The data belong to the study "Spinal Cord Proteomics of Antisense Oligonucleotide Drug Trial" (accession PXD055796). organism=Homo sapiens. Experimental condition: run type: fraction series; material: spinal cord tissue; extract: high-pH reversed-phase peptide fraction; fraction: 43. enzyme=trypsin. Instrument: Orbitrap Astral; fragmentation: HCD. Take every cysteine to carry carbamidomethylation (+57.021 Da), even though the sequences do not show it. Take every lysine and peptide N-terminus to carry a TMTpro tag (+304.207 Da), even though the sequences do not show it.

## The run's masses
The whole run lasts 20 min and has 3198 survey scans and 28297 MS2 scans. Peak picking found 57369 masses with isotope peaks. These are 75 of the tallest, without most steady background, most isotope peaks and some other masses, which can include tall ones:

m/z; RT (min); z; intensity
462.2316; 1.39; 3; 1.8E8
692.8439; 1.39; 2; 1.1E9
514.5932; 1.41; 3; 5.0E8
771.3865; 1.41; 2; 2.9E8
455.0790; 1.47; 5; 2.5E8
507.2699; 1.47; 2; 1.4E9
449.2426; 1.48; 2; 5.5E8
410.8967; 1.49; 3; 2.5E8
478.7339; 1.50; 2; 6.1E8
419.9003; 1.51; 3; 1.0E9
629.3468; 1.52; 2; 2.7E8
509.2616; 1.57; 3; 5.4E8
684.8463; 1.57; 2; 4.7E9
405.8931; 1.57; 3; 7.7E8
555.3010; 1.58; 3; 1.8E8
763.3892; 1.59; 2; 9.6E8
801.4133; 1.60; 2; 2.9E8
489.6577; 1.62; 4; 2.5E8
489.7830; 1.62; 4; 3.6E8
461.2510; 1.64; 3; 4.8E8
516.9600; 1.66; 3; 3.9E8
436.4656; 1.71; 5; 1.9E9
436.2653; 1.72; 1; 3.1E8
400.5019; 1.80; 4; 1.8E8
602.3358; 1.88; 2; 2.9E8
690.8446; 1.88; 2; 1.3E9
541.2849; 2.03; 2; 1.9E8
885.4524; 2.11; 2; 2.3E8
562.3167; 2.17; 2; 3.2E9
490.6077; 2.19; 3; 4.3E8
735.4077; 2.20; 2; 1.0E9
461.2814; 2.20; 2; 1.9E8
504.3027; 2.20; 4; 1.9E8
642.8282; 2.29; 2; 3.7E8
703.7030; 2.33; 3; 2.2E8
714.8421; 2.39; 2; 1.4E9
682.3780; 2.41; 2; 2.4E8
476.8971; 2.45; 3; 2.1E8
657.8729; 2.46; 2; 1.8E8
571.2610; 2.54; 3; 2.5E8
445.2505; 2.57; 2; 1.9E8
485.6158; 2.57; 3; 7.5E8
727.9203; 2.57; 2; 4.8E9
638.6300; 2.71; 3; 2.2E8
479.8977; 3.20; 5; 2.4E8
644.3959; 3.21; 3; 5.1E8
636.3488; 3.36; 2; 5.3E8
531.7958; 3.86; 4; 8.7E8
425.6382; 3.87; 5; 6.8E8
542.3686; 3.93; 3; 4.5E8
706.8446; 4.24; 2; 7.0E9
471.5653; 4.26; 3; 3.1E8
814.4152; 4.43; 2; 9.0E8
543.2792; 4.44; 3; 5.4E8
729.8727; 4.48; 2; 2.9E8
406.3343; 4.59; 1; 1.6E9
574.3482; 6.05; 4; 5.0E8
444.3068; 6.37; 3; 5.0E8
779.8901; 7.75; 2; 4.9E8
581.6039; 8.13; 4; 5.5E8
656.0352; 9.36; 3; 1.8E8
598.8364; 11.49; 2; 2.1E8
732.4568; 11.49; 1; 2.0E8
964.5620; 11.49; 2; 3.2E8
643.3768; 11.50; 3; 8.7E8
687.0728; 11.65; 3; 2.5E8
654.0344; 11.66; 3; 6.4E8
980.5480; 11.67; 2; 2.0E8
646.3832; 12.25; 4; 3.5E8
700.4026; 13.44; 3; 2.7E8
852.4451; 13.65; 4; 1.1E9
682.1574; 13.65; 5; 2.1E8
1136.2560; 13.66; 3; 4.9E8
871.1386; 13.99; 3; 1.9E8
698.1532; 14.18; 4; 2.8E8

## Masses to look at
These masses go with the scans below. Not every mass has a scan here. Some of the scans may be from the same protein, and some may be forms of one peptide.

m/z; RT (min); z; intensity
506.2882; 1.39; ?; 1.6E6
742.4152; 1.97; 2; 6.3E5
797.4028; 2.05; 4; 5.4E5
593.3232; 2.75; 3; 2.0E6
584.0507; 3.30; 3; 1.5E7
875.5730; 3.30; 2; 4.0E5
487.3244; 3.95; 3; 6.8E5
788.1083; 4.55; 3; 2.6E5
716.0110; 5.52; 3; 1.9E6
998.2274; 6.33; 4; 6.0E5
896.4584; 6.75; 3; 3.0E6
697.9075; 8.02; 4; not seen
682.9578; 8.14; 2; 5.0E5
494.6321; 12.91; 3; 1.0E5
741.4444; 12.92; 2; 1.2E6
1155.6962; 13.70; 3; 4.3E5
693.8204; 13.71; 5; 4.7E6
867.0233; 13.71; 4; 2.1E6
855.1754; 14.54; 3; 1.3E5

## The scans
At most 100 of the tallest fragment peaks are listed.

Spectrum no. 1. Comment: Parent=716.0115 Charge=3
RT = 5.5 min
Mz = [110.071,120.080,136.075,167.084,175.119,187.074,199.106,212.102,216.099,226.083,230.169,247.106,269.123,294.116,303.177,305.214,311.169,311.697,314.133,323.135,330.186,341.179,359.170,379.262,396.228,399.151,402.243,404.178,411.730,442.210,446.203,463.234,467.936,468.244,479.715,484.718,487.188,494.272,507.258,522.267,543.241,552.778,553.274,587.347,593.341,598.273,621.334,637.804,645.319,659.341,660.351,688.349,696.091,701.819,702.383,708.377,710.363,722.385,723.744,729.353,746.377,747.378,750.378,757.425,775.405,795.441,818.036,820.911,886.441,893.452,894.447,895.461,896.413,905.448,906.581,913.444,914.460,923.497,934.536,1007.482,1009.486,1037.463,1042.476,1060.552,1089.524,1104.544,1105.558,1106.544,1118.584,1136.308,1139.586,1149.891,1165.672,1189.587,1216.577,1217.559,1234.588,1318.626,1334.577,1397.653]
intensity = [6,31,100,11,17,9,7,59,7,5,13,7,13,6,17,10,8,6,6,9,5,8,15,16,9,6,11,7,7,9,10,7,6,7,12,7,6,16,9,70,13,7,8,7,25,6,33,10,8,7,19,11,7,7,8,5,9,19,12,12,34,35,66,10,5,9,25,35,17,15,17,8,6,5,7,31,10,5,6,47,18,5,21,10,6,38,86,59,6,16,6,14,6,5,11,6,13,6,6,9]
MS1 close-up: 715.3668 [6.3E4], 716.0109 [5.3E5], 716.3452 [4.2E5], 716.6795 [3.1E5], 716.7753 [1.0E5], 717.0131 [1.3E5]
Suggested sequence: GCVEYEPNFSQEVQR (confident)
Protein: Glutathione hydrolase 5 proenzyme (GGT5, P36269)
What each peak is:
immonium Y: 136.075
b2: 522.267
b4: 750.378
y8: 1007.482
y9: 1104.544
y6: 746.377
b3: 621.334
b5: 913.444
immonium F: 120.080
a3: 593.341
b6: 1042.476
a4: 722.385
y1: 175.119
y2: 303.177
a2: 494.272
y7: 893.452
int(PNF): 359.170
y6-NH3: 729.353
y3: 402.243
y10-NH3: 1216.577
tag ion: 305.214
int(PNFS): 446.203
y9++: 552.778
y5: 659.341

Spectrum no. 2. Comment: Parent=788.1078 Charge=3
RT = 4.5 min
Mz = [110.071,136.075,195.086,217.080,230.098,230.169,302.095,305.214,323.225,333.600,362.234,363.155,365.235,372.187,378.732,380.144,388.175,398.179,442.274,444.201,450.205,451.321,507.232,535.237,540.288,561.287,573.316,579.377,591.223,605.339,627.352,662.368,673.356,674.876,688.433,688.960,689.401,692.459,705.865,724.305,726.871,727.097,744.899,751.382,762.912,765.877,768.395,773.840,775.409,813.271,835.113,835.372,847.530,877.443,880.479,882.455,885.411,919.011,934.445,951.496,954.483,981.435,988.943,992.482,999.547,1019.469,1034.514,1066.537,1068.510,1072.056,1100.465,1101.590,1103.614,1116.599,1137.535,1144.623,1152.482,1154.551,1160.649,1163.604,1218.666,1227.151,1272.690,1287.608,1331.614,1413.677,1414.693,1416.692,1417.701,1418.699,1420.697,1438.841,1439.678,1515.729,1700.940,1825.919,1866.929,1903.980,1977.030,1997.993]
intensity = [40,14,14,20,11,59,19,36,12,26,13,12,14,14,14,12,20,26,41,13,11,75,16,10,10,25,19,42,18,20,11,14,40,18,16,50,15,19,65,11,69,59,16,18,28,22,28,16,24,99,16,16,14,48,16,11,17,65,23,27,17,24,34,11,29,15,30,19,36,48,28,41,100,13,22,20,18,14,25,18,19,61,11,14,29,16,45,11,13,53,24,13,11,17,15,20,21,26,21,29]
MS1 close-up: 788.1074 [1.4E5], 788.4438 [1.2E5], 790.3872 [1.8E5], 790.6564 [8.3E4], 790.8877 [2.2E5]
Suggested sequence: unidentified

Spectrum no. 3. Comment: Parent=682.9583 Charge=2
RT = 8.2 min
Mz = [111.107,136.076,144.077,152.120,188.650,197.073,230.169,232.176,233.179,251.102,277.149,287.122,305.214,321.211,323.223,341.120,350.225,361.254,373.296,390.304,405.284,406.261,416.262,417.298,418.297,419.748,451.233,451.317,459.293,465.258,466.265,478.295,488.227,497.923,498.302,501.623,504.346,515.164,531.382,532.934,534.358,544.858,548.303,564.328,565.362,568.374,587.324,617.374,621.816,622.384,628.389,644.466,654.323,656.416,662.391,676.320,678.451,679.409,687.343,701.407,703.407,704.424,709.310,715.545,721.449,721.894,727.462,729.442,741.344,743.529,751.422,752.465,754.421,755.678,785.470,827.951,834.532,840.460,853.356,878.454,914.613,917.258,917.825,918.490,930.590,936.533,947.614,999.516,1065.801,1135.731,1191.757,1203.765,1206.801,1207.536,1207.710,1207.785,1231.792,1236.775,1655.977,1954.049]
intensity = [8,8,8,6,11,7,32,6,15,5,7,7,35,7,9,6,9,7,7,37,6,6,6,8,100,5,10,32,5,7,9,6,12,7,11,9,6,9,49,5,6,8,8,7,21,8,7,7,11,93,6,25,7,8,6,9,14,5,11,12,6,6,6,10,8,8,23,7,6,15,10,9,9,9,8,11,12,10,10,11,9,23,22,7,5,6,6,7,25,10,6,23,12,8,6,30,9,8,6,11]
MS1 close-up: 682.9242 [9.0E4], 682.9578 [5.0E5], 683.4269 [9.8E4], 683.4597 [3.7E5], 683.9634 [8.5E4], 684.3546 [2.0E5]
Suggested sequence: LILVGNK (tentative); or IILVGNK (tentative); or LLLVGNK (doubtful)
Protein: Rho-related GTP-binding protein RhoC (RHOC, P08134) (or a close relative)
What each peak is (top candidate):
b1: 418.297
y3: 622.384
b2: 531.382
a1: 390.304
tag ion: 305.214
y1: 451.317
b3: 644.466
y2: 565.362
b4: 743.529
y5: 834.532
y4: 721.449
y4-NH3: 704.424
y6: 947.614
y6-NH3: 930.590

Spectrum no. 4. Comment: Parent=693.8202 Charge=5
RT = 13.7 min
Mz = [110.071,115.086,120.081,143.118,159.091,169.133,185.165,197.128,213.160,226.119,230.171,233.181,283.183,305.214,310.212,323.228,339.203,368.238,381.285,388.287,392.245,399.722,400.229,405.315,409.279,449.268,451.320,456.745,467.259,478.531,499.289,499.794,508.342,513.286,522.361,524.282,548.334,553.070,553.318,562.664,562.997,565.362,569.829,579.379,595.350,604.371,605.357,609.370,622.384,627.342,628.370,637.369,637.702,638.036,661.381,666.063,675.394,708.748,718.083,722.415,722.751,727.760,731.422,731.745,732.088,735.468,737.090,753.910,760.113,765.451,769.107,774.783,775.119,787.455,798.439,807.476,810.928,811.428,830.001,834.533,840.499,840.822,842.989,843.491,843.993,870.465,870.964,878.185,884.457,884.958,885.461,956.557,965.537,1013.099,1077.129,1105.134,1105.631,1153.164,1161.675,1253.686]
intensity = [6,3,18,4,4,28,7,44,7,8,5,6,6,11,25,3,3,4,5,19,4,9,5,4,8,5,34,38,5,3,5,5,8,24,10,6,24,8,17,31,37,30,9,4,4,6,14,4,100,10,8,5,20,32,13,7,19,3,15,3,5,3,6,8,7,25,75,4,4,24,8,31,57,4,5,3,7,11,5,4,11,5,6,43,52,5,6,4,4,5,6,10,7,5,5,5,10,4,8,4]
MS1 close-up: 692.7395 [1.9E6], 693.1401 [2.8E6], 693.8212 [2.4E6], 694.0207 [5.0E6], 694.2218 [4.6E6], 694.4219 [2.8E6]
Suggested sequence: NELHNLLDKPQLQGIPVLVLGNK (confident)
Protein: ADP-ribosylation factor-like protein 8A (ARL8A, Q96BM9) (or a close relative)
What each peak is:
y3: 622.384
b14+++: 737.090
b15+++ isotope: 775.119
b9++ isotope: 843.993
int(PV): 197.128
b9++: 843.491
b5++: 456.745
b9+++ isotope: 562.997
y1: 451.320
b11+++ isotope: 638.036
b15+++: 774.783
b9+++: 562.664
y2: 565.362
int(PV-CO): 169.133
int(IPV): 310.212
y4: 735.468
y2-NH3: 548.334
b6++: 513.286
b11+++: 637.702
b12+++: 675.394
b13+++: 718.083
y3-NH3: 605.357
b3: 661.381
tag ion: 305.214
int(PVLVL): 522.361
b8++: 627.342
b14++ isotope: 1105.631
b7++: 569.829
b4++: 399.722
int(PVLV): 409.279
b15++: 1161.675
int(PQ): 226.119
int(VL-CO): 185.165
int(VL): 213.160
int(PQLQG): 524.282
y3-H2O: 604.371
immonium H: 110.071
y2++: 283.183
int(PQLQGI): 637.369
b4: 798.439
int(PQLQ): 467.259
b14++: 1105.134
b8: 1253.686
b15-NH3++: 1153.164
y4++: 368.238
y5: 834.533
int(PQL): 339.203

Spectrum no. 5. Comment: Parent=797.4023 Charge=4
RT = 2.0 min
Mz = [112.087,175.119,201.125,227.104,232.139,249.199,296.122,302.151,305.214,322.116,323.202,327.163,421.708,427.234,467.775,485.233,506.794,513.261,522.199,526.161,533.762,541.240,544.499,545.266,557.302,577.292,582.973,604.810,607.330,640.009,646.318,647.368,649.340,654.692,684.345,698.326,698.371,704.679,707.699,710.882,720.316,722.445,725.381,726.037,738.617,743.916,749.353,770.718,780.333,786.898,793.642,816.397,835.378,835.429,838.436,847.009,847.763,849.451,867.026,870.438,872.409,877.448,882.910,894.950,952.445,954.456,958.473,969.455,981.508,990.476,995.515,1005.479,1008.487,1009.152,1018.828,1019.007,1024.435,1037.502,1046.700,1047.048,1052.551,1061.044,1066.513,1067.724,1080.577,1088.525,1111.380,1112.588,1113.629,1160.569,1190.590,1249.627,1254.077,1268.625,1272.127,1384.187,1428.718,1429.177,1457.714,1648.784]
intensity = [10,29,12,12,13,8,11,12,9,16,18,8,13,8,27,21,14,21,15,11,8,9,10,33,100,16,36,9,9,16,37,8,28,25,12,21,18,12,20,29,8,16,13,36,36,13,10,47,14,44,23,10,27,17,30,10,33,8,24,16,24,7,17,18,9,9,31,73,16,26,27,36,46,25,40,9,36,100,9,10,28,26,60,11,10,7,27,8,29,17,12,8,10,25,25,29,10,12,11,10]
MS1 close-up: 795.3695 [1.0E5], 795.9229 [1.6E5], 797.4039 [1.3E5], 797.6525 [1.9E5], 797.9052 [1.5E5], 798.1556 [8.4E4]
Suggested sequence: SPRPQQDPARPQEPTMPPPETPSEGR (fairly confident)
Protein: Protein PML (PML, P29590)
What each peak is:
b7++: 557.302
y19++: 1037.502
y9: 969.455
y10: 1066.513
y6: 646.318
y5: 545.266
b20+++: 847.763
y1: 175.119
b10-NH3++: 710.882
b15++: 995.515
b16++: 1061.044
y8: 872.409
y13++: 698.326
y9++: 485.233
b16+++: 707.699
b3++: 323.202
y2: 232.139
immonium R-NH3: 112.087
tag ion: 305.214
int(PRPQQ): 607.330
y9-NH3: 952.445
y10++: 533.762

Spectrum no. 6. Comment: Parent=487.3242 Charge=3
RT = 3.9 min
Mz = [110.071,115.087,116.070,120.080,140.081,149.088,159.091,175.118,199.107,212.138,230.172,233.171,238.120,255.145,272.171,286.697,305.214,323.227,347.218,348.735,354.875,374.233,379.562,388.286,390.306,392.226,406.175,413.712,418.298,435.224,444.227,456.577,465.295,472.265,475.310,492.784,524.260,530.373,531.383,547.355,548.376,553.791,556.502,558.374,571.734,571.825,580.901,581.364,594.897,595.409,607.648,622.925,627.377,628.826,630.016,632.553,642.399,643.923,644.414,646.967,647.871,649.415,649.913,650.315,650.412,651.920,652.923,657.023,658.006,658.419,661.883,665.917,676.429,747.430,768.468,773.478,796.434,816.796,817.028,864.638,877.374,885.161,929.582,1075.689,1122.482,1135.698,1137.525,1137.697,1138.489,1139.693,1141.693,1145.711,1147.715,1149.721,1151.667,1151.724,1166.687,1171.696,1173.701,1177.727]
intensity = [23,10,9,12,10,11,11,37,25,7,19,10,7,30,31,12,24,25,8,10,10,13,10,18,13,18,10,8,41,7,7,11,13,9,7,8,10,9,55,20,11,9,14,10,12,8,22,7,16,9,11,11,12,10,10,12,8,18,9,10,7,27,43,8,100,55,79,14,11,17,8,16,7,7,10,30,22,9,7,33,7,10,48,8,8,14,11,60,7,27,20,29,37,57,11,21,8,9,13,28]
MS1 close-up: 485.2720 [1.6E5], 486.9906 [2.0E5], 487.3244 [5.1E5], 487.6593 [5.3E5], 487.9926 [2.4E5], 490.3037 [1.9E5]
Suggested sequence: LLPQKPR (doubtful)
Protein: A-kinase anchor protein 6 (AKAP6, Q13023), if the peptide is right
What each peak is:
b2: 531.383
y5: 929.582
b1: 418.298
y1: 175.118
y2: 272.171
y2-NH3: 255.145
tag ion: 305.214
b5++: 594.897
a1: 390.306
y5++: 465.295

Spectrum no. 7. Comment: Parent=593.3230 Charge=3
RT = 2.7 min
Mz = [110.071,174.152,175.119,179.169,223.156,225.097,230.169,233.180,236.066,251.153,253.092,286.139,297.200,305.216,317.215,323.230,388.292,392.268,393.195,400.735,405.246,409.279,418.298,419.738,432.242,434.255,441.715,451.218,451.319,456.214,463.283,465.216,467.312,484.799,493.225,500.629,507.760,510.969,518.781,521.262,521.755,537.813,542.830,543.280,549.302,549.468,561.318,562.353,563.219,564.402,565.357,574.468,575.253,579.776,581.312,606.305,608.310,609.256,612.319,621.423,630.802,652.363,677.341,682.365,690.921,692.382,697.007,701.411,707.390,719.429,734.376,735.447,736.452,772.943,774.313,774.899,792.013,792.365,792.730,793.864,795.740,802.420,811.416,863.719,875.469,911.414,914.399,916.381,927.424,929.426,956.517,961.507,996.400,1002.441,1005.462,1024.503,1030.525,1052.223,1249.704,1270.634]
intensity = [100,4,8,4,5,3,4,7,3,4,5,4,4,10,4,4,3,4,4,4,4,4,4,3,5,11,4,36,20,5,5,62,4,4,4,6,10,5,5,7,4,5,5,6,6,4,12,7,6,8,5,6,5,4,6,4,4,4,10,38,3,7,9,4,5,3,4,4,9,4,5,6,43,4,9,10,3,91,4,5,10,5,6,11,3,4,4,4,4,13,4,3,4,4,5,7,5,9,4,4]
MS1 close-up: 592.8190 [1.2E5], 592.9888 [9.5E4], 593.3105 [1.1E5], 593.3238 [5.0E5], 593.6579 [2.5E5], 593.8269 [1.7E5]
Suggested sequence: ENEDHLN[Deamidated]GLK (confident)
Protein: Laminin subunit alpha-2 (LAMA2, P24043)
What each peak is:
immonium H: 110.071
b4: 792.365
b5++: 465.216
y4: 736.452
y3: 621.423
y1: 451.319
b5: 929.426
b1: 434.255
tag ion: 305.216
b3: 677.341
y2: 564.402
b6-H2O: 1024.503
b5-H2O++: 456.214
int(DH): 253.092
int(LN[Deamidated]G): 286.139
y4-NH3: 719.429
b6++: 521.755
b5-H2O: 911.414
int(DH-CO): 225.097

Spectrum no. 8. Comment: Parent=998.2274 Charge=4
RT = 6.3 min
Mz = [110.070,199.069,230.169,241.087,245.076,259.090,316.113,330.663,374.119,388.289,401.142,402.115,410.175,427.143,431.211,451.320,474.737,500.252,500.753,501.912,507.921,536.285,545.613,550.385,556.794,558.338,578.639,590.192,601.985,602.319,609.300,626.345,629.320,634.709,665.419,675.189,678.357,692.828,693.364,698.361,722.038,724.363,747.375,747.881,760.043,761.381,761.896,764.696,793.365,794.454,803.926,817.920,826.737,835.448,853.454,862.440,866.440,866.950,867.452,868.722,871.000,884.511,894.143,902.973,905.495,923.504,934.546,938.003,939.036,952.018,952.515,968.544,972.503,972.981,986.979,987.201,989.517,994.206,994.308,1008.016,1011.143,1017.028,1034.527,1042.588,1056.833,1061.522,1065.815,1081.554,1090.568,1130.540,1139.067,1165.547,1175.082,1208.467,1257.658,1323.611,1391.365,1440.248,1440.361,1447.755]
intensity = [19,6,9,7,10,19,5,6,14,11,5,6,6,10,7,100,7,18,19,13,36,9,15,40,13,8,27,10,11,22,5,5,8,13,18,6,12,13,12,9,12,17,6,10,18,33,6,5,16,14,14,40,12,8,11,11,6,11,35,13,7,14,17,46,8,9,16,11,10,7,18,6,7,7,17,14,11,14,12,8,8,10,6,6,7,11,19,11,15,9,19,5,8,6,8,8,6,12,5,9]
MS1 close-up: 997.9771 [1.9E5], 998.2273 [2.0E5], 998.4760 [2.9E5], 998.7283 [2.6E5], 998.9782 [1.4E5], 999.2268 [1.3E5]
Suggested sequence: CGSGPVHISGQHLVAVEEDAESEDEEEEDVK with an M+1 precursor (confident)
Protein: Nucleophosmin (NPM1, P06748)
What each peak is:
y1: 451.320
b15++: 902.973
y2: 550.385
b13++: 817.920
b12+++: 507.921
b14++: 867.452
b12++: 761.381
b14+++: 578.639
b15+++: 602.319
b19++: 1139.067
int(EE): 259.090
immonium H: 110.070
b7++ isotope: 500.753
b27+++: 1065.815
b7++: 500.252
y3: 665.419
b16++: 952.515
b13+++: 545.613
int(EED): 374.119
y4: 794.454
b8++: 556.794
b17+++: 678.357
b6: 862.440
b18++: 1081.554
int(ED): 245.076
b17++: 1017.028
y5: 923.504
b19-NH3++: 1130.540
y5-H2O: 905.495
b17-H2O++: 1008.016
int(SGQH): 410.175
y6-H2O: 1034.527
b3: 609.300
int(EDA): 316.113

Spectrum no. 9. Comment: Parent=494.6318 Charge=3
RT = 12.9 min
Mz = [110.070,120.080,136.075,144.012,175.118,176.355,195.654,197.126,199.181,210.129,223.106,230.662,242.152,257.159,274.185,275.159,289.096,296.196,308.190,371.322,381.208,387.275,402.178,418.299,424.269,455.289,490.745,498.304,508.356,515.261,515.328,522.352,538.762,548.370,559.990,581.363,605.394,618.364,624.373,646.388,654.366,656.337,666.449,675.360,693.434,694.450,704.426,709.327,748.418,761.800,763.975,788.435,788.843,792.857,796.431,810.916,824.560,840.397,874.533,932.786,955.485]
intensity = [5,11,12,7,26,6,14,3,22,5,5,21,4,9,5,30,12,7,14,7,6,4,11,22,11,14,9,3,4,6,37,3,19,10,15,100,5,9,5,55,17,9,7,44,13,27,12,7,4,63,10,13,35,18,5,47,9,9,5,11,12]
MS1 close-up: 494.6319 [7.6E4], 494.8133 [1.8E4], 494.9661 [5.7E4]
Suggested sequence: IYLICQIVR (confident)
Protein: Dedicator of cytokinesis protein 2 (DOCK2, Q92608)
What each peak is:
b2: 581.363
y5: 675.360
y4: 515.328
b3: 694.450
y1: 175.118
b1: 418.299
y6: 788.435
immonium Y: 136.075
int(ICQ): 402.178
y2-NH3: 257.159
a3: 666.449
int(LICQ): 515.261
y2: 274.185
y3: 387.275
y4-NH3: 498.304

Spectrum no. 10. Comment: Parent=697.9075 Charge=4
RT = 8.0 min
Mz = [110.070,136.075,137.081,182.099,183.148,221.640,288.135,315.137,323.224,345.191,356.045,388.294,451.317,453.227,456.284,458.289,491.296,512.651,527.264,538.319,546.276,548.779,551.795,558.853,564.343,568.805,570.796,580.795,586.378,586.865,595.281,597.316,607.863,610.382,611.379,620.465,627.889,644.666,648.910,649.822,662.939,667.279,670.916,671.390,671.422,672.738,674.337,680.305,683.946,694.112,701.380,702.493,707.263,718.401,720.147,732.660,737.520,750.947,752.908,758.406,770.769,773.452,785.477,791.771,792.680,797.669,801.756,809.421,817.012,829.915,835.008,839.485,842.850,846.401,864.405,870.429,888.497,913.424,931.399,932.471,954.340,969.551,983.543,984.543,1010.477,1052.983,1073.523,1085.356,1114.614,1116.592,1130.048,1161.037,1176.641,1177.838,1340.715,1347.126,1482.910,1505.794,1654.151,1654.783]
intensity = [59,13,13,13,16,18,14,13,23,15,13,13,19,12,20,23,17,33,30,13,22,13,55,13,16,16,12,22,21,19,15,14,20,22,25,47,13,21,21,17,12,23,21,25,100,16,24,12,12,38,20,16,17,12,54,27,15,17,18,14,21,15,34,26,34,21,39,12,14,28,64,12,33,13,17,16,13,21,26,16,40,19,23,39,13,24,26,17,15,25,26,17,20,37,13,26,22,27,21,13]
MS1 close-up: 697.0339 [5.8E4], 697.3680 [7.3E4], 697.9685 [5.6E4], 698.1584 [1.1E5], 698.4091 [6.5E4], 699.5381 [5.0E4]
Suggested sequence: KYVATLGVEVHPLVFHTNR (confident)
Protein: GTP-binding nuclear protein Ran (RAN, P62826)
What each peak is:
b7++: 671.422
b10++: 835.008
immonium H: 110.070
y9-H2O++: 551.795
b9++: 785.477
y4: 527.264
y5: 674.337
y8: 983.543
b5++: 586.378
y13++: 752.908
b13+++: 672.738
b1: 737.520
immonium Y: 136.075

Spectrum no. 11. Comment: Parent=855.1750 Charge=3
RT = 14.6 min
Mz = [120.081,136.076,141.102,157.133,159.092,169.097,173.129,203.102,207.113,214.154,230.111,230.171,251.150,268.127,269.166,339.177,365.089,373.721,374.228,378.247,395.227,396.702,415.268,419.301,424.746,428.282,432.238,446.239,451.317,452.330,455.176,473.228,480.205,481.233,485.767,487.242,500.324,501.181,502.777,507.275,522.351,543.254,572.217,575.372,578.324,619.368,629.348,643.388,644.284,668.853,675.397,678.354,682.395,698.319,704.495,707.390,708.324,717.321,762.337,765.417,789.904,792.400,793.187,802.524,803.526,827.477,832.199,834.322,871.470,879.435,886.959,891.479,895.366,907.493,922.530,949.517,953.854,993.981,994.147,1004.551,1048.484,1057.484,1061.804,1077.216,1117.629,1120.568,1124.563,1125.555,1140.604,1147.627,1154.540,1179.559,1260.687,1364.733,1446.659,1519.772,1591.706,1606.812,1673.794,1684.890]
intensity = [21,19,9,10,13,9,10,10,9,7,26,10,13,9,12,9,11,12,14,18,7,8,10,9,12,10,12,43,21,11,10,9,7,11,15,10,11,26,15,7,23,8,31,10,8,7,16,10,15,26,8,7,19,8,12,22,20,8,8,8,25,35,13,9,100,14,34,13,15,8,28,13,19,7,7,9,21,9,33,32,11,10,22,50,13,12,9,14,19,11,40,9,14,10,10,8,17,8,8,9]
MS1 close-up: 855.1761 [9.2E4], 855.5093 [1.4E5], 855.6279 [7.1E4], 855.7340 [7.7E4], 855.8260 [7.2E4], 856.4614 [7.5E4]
Suggested sequence: NCVNVLITTTQLVPALAK (fairly confident)
Protein: Protein phosphatase EYA3 (EYA3, Q99504)
What each peak is:
y5: 803.526
b4: 792.400
b6: 1004.551
y2: 522.351
y1: 451.317
b5: 891.479
b7: 1117.629
b3: 678.354

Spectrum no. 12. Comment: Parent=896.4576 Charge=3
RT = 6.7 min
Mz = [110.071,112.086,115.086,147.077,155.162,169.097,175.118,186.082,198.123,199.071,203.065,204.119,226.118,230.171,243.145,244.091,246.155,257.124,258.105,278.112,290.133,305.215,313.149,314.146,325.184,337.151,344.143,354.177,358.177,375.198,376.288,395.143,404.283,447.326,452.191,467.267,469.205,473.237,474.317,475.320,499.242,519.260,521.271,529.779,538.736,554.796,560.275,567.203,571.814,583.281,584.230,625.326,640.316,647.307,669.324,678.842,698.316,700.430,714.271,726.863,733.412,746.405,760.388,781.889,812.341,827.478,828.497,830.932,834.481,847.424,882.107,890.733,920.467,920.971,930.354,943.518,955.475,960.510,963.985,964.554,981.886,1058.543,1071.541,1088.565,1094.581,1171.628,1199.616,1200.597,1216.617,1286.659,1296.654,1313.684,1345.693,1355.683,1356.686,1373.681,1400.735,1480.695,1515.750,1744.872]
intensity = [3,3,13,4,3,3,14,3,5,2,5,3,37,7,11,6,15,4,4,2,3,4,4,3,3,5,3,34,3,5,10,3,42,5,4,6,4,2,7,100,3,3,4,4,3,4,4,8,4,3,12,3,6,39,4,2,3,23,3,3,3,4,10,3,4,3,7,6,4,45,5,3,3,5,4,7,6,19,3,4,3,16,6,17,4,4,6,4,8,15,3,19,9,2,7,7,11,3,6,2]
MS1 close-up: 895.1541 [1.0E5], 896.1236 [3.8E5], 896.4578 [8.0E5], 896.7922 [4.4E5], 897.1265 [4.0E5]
Suggested sequence: VAPQQDDLDSPQQISISNAEAR with an M+1 precursor (confident)
Protein: Laminin subunit alpha-2 (LAMA2, P24043)
What each peak is:
b2: 475.320
y8: 847.424
b1: 404.283
y6: 647.307
int(PQ): 226.118
int(PQQ): 354.177
b4: 700.430
y9: 960.510
y12: 1313.684
y10: 1088.565
b7: 1058.543
b9: 1286.659
y2: 246.155
y1: 175.118
int(PQQDD): 584.230
y13: 1400.735
a1: 376.288
y7: 760.388
a10: 1345.693
y11: 1216.617
b10-H2O isotope: 1356.686
b10: 1373.681
b6: 943.518
b5: 828.497
y14: 1515.750
int(QD): 244.091
y10-NH3: 1071.541
y11-NH3: 1199.616
y3: 375.198
a2: 447.326
int(PQ-CO): 198.123
int(DS): 203.065
y5: 560.275
int(SPQ): 313.149
int(PQQD): 469.205
tag ion: 305.215
int(QQ): 257.124
b8: 1171.628
y3-NH3: 358.177
int(AP): 169.097
int(DDL): 344.143
y12-NH3: 1296.654
immonium R-NH3: 112.086
b10-H2O: 1355.683

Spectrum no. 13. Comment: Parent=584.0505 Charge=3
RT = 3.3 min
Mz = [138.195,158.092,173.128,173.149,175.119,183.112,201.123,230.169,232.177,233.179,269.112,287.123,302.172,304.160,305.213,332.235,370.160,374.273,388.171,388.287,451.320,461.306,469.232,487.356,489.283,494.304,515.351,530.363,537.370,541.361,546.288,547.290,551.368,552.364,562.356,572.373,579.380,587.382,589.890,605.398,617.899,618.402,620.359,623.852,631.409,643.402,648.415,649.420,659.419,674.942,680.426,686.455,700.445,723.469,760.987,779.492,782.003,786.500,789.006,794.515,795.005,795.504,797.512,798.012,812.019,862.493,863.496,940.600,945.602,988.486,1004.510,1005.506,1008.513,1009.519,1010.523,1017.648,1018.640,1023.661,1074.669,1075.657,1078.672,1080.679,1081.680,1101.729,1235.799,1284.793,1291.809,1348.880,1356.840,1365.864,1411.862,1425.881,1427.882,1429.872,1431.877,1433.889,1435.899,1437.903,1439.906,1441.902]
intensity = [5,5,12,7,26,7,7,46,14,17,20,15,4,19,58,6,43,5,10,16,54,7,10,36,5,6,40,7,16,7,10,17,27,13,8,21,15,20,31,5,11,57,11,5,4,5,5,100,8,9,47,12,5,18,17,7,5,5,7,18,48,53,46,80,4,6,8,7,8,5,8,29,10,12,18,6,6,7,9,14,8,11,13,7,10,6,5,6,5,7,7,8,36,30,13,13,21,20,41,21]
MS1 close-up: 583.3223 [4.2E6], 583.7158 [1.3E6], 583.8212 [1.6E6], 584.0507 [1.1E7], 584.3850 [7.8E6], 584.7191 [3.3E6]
Suggested sequence: PIGPKPTK (confident)
Protein: Monocarboxylate transporter 1 (SLC16A1, P53985)
What each peak is:
y3: 649.420
tag ion: 305.213
y6++: 618.402
y1: 451.320
b2: 515.351
a2: 487.356
y5++: 589.890
b5++: 551.368
b3: 572.373
int(GPK): 587.382
y2: 552.364
y6: 1235.799
y7++: 674.942
y4++: 541.361
b5: 1101.729
y7: 1348.880
a1: 374.273
y3-H2O: 631.409

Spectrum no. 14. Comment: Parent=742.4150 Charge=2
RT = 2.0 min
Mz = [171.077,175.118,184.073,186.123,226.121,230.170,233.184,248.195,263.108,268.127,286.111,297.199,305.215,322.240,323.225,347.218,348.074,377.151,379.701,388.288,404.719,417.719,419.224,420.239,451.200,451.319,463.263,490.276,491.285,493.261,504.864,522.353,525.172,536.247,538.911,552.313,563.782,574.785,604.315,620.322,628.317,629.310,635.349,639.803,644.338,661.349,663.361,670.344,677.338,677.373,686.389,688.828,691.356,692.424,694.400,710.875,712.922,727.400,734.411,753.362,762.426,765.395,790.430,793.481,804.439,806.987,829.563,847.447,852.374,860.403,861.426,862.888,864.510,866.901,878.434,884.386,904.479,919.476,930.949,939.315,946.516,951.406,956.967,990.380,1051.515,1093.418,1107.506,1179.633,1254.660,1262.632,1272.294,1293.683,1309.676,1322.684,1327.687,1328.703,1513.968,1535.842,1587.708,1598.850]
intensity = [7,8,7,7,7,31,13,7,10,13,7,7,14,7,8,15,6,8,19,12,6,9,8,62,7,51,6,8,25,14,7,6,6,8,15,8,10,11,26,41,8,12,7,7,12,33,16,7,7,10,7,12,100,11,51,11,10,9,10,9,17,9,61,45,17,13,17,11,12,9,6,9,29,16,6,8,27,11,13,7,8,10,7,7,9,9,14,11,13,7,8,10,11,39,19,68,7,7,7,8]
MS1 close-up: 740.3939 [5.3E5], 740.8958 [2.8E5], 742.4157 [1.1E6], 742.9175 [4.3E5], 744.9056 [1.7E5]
Suggested sequence: DAEAVNEK (confident)
Protein: Laminin subunit alpha-2 (LAMA2, P24043)
What each peak is:
b4: 691.356
b1: 420.239
b5: 790.430
y1: 451.319
y3: 694.400
y4: 793.481
b3: 620.322
y5: 864.510
b6: 904.479
b2: 491.285
a4: 663.361
tag ion: 305.215
y3-NH3: 677.373

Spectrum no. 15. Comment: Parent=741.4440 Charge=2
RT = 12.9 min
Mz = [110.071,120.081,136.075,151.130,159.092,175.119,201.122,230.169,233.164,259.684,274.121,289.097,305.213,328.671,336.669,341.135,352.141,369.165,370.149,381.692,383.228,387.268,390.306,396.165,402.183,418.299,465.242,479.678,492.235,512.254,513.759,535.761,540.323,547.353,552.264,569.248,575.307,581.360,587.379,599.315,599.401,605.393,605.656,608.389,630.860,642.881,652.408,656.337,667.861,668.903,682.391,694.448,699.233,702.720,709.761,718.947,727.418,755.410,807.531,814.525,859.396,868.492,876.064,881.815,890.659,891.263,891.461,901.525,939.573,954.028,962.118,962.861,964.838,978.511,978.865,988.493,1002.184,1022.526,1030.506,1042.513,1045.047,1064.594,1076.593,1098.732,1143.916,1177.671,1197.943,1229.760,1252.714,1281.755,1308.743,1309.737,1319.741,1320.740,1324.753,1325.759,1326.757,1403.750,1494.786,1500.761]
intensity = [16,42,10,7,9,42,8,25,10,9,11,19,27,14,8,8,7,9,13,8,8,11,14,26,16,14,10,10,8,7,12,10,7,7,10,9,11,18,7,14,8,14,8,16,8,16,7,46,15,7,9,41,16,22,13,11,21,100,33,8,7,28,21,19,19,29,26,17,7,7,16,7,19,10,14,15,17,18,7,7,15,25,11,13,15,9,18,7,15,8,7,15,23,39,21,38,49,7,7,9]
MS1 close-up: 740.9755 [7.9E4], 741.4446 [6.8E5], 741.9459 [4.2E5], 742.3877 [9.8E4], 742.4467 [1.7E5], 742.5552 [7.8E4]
Same neutral mass as scan 9, at another charge and at about the same time. Shared peaks include that scan's b1, b2, b3, y1 and y3.
Suggested sequence: IYLICQIVR (fairly confident)
Protein: Dedicator of cytokinesis protein 2 (DOCK2, Q92608)
What each peak is:
y1: 175.119
b3: 694.448
b4: 807.531
tag ion: 305.213
y8: 1064.594
b2: 581.360
y7: 901.525
a1: 390.306
b1: 418.299
y3: 387.268
immonium Y: 136.075

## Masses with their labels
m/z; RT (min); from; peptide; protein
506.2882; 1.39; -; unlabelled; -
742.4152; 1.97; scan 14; DAEAVNEK; LAMA2
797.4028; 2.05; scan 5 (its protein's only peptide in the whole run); SPRPQQDPARPQEPTMPPPETPSEGR; PML (rests on one peptide)
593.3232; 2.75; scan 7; ENEDHLN[Deamidated]GLK; LAMA2
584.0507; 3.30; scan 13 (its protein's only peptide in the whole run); PIGPKPTK; SLC16A1 (rests on one peptide)
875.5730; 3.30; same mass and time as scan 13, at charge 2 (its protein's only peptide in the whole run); PIGPKPTK; SLC16A1 (rests on one peptide)
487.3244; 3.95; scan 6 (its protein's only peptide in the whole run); LLPQKPR (only a guess); AKAP6, if the peptide is right (rests on one peptide)
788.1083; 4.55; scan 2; unlabelled; -
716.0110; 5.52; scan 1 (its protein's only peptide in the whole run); GCVEYEPNFSQEVQR; GGT5 (rests on one peptide)
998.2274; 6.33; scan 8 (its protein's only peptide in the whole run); CGSGPVHISGQHLVAVEEDAESEDEEEEDVK with an M+1 precursor; NPM1 (rests on one peptide)
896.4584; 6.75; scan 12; VAPQQDDLDSPQQISISNAEAR with an M+1 precursor; LAMA2
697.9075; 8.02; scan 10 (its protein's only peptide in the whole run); KYVATLGVEVHPLVFHTNR; RAN (rests on one peptide)
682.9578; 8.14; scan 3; LILVGNK (I or L uncertain); RHOC (or a close relative)
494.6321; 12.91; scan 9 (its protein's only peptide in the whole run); IYLICQIVR; DOCK2 (rests on one peptide)
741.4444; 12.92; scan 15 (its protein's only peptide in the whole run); IYLICQIVR; DOCK2 (rests on one peptide)
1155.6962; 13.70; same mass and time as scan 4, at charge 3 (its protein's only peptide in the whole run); NELHNLLDKPQLQGIPVLVLGNK; ARL8A (or a close relative) (rests on one peptide)
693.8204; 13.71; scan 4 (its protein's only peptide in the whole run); NELHNLLDKPQLQGIPVLVLGNK; ARL8A (or a close relative) (rests on one peptide)
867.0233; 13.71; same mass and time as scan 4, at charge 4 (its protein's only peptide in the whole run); NELHNLLDKPQLQGIPVLVLGNK; ARL8A (or a close relative) (rests on one peptide)
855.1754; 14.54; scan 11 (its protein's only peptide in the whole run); NCVNVLITTTQLVPALAK; EYA3 (rests on one peptide)

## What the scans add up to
- Scans 7, 12 and 14: 3 peptides of Laminin subunit alpha-2 (LAMA2, P24043). These scans cover residues 554-575, 1688-1695 and 1990-1999 of its 3122 residues.